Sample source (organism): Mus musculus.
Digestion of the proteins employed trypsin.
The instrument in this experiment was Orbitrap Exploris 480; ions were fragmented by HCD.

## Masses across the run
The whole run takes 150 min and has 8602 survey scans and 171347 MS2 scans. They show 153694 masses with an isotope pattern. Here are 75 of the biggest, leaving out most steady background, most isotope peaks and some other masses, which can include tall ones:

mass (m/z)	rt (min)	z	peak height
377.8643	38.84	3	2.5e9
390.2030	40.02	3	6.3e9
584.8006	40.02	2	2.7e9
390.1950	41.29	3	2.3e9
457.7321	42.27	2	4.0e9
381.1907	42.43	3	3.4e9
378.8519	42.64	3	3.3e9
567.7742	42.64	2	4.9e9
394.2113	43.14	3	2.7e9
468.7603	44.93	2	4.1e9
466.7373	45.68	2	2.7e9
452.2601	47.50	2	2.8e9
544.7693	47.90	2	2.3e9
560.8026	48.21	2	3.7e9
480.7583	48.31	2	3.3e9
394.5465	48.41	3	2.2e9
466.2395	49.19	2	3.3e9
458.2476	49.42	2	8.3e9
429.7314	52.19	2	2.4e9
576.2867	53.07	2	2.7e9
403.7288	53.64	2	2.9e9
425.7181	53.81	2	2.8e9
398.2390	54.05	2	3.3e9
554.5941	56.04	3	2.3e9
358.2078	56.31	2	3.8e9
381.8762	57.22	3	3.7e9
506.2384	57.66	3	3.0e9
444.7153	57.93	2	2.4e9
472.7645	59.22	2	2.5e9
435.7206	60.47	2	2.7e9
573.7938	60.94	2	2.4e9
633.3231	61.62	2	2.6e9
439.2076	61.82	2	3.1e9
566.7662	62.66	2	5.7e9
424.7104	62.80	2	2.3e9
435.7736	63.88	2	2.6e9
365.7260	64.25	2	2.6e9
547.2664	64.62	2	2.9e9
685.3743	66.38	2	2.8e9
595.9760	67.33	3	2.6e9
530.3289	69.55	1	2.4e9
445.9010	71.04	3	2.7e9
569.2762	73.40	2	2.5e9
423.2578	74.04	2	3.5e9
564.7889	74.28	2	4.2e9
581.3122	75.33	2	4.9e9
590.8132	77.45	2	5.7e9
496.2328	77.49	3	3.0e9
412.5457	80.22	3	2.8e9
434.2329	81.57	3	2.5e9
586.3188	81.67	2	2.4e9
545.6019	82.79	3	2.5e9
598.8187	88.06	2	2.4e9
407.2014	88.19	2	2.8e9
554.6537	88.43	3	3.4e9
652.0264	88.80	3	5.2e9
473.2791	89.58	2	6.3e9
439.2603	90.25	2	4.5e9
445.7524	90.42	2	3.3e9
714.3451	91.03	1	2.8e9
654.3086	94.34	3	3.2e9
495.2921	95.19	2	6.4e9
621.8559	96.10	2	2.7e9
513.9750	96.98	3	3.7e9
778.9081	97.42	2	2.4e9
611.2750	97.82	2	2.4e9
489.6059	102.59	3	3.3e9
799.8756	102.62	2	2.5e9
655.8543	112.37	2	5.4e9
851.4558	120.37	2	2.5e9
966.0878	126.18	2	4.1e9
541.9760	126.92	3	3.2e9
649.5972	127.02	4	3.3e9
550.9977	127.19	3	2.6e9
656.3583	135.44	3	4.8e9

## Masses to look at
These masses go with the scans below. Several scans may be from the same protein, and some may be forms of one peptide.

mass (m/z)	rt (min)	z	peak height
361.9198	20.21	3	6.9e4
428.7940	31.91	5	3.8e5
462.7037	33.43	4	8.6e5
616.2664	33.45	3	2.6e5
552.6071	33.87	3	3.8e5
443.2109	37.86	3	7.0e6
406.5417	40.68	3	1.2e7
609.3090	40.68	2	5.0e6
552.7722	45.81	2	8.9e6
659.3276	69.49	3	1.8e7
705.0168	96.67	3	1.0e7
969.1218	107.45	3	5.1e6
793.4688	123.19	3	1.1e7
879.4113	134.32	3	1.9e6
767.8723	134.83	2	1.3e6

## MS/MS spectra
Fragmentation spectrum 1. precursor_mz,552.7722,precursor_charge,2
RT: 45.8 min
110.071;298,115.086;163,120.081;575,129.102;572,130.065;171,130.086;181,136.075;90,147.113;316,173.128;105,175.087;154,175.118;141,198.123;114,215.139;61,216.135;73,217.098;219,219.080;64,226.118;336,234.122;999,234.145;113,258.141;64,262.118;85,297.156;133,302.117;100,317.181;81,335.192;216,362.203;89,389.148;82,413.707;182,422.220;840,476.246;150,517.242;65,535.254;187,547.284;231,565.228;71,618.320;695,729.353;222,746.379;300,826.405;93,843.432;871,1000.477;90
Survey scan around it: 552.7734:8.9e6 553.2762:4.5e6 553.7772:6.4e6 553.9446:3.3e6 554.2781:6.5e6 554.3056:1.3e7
Match: NFPQAANGSAK, 0.98
Protein: Acyl-protein thioesterase 2 (Lypla2, Q9WTL7)
Fragment annotation:
a2	234.122
y9	843.432
y9^2	422.220
y7	618.320
imm F	120.081
y1-H2O	129.102
int PQ	226.118
y1	147.113
y8	746.379
y6	547.284
y8-NH3	729.353
y9-NH3^2	413.707
y1-NH3	130.086
y5	476.246
int PQA	297.156
int PQ-CO	198.123
y9-NH3	826.405
y4	362.203
b2	262.118

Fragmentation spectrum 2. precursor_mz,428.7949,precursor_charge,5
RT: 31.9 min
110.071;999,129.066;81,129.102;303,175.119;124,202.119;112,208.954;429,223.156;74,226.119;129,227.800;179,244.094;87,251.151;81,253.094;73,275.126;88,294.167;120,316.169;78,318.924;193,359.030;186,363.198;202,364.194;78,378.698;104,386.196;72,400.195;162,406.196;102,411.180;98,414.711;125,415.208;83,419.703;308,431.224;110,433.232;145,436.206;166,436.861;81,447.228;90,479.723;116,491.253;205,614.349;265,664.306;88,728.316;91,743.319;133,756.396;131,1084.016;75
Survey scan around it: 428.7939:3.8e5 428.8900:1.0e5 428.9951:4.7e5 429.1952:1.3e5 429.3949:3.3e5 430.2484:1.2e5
Match: HRHPLDHEC[Carbamidomethyl]SGEGHQTSR, 0.99
Protein: AN1-type zinc finger protein 2B (Zfand2b, Q91X58)
Fragment annotation:
imm H	110.071
y4	491.253
y3	363.198
y8^2	436.206
b6	756.396
y1	175.119
b2	294.167
y9^2	479.723
b3	431.224
b6^2	378.698
b12^2	728.316
b7^2	447.228
int GEG	244.094

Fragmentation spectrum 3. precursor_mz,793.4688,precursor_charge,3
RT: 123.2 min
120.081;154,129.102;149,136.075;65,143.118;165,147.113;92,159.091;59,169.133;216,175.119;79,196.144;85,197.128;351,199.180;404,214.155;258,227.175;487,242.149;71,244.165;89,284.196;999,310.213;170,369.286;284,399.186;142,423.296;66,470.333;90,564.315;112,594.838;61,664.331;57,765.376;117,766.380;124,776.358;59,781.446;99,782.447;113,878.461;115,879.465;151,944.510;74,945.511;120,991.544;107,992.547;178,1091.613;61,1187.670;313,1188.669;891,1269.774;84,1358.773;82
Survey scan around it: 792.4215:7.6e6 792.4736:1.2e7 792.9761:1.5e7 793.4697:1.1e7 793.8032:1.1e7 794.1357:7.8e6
Match: QLPSVDISVAVATDKGLITPIIK, 0.60
Protein: Pyruvate dehydrogenase protein X component, mitochondrial (Pdhx, Q8BKZ9), if the peptide is right
Fragment annotation:
a2	214.155
b10-H2O	992.547
y1-H2O	129.102
y1	147.113
y4	470.333
y12	1269.774
b2	242.149
b11-H2O	1091.613
Looks chimeric with: ILGIPVIITEQYPK, charge 2, m/z 792.47; its peaks: b2 227.175, y2 244.165, b3 284.196, y5 664.331, y6 765.376, y7 878.461, y8 991.544, y10 1187.670

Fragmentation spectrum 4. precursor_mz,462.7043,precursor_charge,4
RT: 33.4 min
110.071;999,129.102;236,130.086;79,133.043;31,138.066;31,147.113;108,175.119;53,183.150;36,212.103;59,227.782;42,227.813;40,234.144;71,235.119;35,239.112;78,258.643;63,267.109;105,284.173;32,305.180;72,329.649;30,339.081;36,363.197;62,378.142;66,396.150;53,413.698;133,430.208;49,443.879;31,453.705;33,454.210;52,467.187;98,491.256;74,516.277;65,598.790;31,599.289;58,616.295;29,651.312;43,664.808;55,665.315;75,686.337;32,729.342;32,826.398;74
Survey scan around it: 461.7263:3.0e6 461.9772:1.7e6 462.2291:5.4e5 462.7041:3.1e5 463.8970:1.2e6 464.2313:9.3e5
Match: HPLDHEC[Carbamidomethyl]SGEGHQTSR selected as M+1, 0.65
Protein: AN1-type zinc finger protein 2B (Zfand2b, Q91X58), if the peptide is right
Fragment annotation:
imm H	110.071
y4	491.256
y3	363.197
y1	175.119
b2	235.119
b6	729.342
imm C(cam)	133.043

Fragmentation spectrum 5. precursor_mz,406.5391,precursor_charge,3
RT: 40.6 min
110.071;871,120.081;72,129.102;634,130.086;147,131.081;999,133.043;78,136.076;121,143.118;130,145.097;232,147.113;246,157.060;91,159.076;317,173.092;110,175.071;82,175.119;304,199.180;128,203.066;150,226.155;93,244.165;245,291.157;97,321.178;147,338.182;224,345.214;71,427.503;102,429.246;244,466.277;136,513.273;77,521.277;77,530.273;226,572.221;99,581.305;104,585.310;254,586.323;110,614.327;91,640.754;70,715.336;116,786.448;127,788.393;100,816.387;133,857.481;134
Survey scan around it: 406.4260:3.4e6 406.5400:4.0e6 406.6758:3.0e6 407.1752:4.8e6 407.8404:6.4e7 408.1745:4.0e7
Match: SASDAGIRDTPK, 0.90
Protein: SH3 and PX domain-containing protein 2A (Sh3pxd2a, O89032)
Fragment annotation:
a2	131.081
y1-H2O	129.102
b2	159.076
y1	147.113
y2	244.165
y8^2	429.246
y10^2	530.273
y1-NH3	130.086
y8	857.481
y7	786.448
y2-H2O	226.155
y10-H2O^2	521.277
y3	345.214

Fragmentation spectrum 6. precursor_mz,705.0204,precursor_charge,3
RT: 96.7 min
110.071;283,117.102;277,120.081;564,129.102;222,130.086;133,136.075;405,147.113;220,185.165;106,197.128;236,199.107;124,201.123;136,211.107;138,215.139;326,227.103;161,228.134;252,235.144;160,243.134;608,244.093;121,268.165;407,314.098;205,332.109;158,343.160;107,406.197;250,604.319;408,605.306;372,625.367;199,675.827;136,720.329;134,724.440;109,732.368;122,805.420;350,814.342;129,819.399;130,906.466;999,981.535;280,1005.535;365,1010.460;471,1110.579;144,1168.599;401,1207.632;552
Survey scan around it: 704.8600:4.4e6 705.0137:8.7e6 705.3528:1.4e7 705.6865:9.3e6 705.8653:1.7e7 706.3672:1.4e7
Match: VQDSEISFPEGAEVHVLEK, 0.90
Protein: SH3 and PX domain-containing protein 2A (Sh3pxd2a, O89032)
Fragment annotation:
imm F	120.081
y11	1207.632
y11^2	604.319
imm H	110.071
y9	981.535
b2	228.134
y1-H2O	129.102
y1	147.113
int DSE-H2O	314.098
y5	625.367
int DSE	332.109
y10	1110.579
b2-NH3	211.107
y1-NH3	130.086
y6	724.440
b3	343.160

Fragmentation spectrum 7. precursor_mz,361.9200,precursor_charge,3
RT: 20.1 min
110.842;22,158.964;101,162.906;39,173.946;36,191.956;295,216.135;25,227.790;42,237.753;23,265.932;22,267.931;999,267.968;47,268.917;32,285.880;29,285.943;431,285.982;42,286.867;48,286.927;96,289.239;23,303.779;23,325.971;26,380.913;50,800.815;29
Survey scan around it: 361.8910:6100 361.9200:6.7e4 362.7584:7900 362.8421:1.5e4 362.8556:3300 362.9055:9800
Match: no peptide assigned

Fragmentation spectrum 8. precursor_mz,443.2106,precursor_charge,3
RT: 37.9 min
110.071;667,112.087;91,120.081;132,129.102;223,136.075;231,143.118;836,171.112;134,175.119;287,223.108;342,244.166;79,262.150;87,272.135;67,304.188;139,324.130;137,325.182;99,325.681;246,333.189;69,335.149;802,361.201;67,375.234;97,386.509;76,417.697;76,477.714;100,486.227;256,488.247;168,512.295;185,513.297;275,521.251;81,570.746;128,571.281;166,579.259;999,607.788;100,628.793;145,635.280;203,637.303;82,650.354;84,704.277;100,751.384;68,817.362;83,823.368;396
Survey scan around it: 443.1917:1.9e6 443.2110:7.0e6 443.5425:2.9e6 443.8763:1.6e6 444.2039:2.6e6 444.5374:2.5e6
Match: AVGEHIDRDC[Carbamidomethyl]R, 0.99
Protein: AN1-type zinc finger protein 2B (Zfand2b, Q91X58)
Fragment annotation:
y9^2	579.259
a2	143.118
y2	335.149
imm H	110.071
y1	175.119
y7^2	486.227
y10^2	628.793
int GEH	324.130
b2	171.112
y9-NH3^2	570.746
y7-NH3^2	477.714
y5-NH3	704.277
imm R-NH3	112.087
y6-NH3	817.362
y6^2	417.697
y9^3	386.509
int DR	272.135

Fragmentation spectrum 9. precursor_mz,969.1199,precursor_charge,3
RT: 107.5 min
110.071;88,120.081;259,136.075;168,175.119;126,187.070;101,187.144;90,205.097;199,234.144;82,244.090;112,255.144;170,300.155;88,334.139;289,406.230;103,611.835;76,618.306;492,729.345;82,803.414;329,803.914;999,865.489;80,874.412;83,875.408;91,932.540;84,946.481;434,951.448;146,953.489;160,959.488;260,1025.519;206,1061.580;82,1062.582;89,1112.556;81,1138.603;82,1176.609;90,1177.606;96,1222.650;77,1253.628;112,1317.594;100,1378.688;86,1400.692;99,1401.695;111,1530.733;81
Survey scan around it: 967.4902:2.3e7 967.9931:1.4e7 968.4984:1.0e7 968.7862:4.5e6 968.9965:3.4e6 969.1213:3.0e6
Match: FGELEGWAPSHYLVAEENQQPDTASK selected as M+2, 0.80
Protein: SH3 and PX domain-containing protein 2A (Sh3pxd2a, O89032), if the peptide is right
Fragment annotation:
y6	618.306
b3	334.139
imm F	120.081
b2	205.097
imm Y	136.075
y4	406.230
y12	1317.594
y8 M+1	875.408
int GEL	300.155
imm H	110.071
y8	874.412
y2	234.144
y7-NH3	729.345

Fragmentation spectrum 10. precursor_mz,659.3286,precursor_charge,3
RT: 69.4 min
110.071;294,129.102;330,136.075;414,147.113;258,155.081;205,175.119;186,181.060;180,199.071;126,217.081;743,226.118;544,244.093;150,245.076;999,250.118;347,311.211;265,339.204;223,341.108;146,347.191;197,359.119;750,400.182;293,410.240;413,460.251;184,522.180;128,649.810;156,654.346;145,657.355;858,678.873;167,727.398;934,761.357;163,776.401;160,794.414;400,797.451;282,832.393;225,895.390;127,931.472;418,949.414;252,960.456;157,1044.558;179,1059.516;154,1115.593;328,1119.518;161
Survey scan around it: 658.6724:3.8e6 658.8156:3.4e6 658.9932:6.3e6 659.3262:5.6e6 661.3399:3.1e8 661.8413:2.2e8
Match: not identified

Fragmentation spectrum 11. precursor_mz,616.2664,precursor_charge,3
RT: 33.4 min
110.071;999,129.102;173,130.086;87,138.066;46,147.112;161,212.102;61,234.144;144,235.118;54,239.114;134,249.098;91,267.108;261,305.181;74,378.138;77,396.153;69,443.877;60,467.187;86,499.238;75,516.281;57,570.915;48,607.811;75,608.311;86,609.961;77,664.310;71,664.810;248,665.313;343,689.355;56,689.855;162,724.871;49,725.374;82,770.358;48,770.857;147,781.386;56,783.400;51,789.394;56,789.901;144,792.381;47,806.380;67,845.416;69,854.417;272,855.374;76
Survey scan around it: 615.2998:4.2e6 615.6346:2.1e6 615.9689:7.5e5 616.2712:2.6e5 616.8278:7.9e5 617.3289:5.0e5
Match: HPLDHEC[Carbamidomethyl]SGEGHQTSR, 0.60
Protein: AN1-type zinc finger protein 2B (Zfand2b, Q91X58), if the peptide is right
Fragment annotation:
imm H	110.071
y15^2	855.374
b2	235.118
Looks chimeric with: HEEAPGHRPTTNPNASK, charge 3, m/z 614.97; its peaks: y1 147.112, y2 234.144, b2 267.108, y3 305.181, b3 396.153, b4 467.187, y5 516.281

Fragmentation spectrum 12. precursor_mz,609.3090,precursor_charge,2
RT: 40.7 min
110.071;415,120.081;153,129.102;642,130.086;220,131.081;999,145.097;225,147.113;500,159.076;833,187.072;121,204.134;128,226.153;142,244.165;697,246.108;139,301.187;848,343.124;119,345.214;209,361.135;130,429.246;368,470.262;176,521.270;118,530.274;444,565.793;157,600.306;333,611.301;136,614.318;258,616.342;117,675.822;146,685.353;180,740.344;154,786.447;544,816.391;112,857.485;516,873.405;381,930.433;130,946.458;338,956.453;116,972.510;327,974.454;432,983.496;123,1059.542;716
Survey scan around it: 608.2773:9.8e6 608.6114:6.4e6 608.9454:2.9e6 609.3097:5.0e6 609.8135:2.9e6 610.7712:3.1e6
The same neutral mass as scan 5, in a different charge state and at about the same time. Recurring here: scan 5's b2, y1, y2, y3, y7, y8, y8^2 and y10^2.
Match: SASDAGIRDTPK, 0.99
Protein: SH3 and PX domain-containing protein 2A (Sh3pxd2a, O89032)
Fragment annotation:
a2	131.081
b2	159.076
y10	1059.542
y2	244.165
y1-H2O	129.102
y7	786.447
y8	857.485
y1	147.113
y10^2	530.274
b10	974.454
b9	873.405
y8^2	429.246
a10	946.458
prec-H2O^2	600.306
y9	972.510
y1-NH3	130.086
y3	345.214
y11^2	565.793
y2-H2O	226.153
b3	246.108
b4	361.135
int DA	187.072
b4-H2O	343.124
y10-H2O^2	521.270
y5	616.342

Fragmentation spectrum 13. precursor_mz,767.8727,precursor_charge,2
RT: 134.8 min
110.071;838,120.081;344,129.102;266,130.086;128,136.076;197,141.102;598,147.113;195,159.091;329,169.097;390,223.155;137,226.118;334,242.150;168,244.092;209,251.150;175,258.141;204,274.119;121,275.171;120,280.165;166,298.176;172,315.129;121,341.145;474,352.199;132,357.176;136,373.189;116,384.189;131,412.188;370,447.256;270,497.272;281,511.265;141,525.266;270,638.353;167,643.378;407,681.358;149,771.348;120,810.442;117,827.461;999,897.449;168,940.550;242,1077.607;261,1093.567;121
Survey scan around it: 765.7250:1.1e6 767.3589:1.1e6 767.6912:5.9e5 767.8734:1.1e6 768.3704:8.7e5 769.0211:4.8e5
Match: MEPQWVPISWVY, 0.50
Protein: Protein PALS2 (Pals2, Q9JLB0), if the peptide is right
Fragment annotation:
imm W	159.091
imm Y	136.076
b6	771.348

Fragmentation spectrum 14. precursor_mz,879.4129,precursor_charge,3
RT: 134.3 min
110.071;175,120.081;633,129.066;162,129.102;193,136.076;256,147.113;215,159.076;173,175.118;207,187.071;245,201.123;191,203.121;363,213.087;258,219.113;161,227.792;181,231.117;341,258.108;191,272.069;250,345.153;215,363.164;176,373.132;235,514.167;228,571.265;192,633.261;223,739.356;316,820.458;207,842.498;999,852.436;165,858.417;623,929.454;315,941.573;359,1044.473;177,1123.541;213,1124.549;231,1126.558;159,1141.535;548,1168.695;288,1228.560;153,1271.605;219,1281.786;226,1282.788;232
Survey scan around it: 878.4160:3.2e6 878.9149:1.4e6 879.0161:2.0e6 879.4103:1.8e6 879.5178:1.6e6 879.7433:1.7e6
Match: MVMPSWFDLMGLSPDAPEDEAGIK, 0.90
Protein: Acyl-protein thioesterase 2 (Lypla2, Q9WTL7)
Fragment annotation:
imm F	120.081
y8	858.417
y11	1141.535
a2	203.121
b2	231.117
y9	929.454
int DEAG	373.132
y11-H2O M+1	1124.549
int PSWFD	633.261
y1	147.113
y11-H2O	1123.541
y1-H2O	129.102
y11^2	571.265
int EAG	258.108
y10	1044.473
y12	1228.560

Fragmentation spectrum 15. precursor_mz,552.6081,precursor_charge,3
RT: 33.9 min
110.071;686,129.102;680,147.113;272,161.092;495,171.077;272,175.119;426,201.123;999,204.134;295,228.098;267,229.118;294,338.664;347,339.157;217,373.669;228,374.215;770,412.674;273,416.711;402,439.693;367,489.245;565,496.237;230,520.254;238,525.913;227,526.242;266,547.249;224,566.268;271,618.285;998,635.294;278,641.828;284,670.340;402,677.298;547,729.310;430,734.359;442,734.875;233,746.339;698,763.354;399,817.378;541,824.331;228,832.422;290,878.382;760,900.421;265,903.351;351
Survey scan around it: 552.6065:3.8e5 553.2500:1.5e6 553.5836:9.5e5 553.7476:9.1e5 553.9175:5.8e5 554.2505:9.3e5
Match: TSGAGPNQQRPGETQK, 0.90
Protein: E3 ubiquitin-protein ligase RNF25 (Rnf25, Q9QZR0)
Fragment annotation:
b15-H2O^2	746.339
y1-H2O	129.102
a2	161.092
y14^2	734.359
y12^2	670.340
y11^2	641.828
y1	147.113
b2-H2O	171.077
b3-H2O	228.098
Looks chimeric with: QSVNHQM[Oxidation]AQEDAQR, charge 3, m/z 553.25; its peaks: y1 175.119, y3 374.215, y4 489.245, b5 566.268, y5 618.285, y7 817.378

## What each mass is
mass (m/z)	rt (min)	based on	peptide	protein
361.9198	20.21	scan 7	unknown	-
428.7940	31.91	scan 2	HRHPLDHEC[Carbamidomethyl]SGEGHQTSR	Zfand2b
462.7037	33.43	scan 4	HPLDHEC[Carbamidomethyl]SGEGHQTSR selected as M+1 (uncertain)	Zfand2b, if the peptide is right
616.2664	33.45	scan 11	HPLDHEC[Carbamidomethyl]SGEGHQTSR (uncertain)	Zfand2b, if the peptide is right
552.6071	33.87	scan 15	TSGAGPNQQRPGETQK	Rnf25
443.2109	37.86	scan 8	AVGEHIDRDC[Carbamidomethyl]R	Zfand2b
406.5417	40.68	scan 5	SASDAGIRDTPK	Sh3pxd2a
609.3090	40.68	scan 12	SASDAGIRDTPK	Sh3pxd2a
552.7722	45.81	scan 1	NFPQAANGSAK	Lypla2
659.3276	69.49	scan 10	unknown	-
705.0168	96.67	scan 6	VQDSEISFPEGAEVHVLEK	Sh3pxd2a
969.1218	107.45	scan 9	FGELEGWAPSHYLVAEENQQPDTASK selected as M+2 (uncertain)	Sh3pxd2a, if the peptide is right
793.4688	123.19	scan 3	QLPSVDISVAVATDKGLITPIIK (uncertain)	Pdhx, if the peptide is right
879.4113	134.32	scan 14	MVMPSWFDLMGLSPDAPEDEAGIK	Lypla2
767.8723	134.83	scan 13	MEPQWVPISWVY (only a guess)	Pals2, if the peptide is right

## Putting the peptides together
- Scans 1 and 14: 2 peptides of Acyl-protein thioesterase 2 (Lypla2, Q9WTL7). These scans cover residues 70-93 and 154-164 of its 231 residues.
- Scans 2 and 8: 2 peptides of AN1-type zinc finger protein 2B (Zfand2b, Q91X58). These scans cover residues 75-85 and 126-143 of its 257 residues. Scans 4 and 11 may belong here too.
- Scans 5, 6 and 12: 2 peptides of SH3 and PX domain-containing protein 2A (Sh3pxd2a, O89032). These scans cover residues 719-730 and 847-865 of its 1124 residues. Scan 9 may belong here too.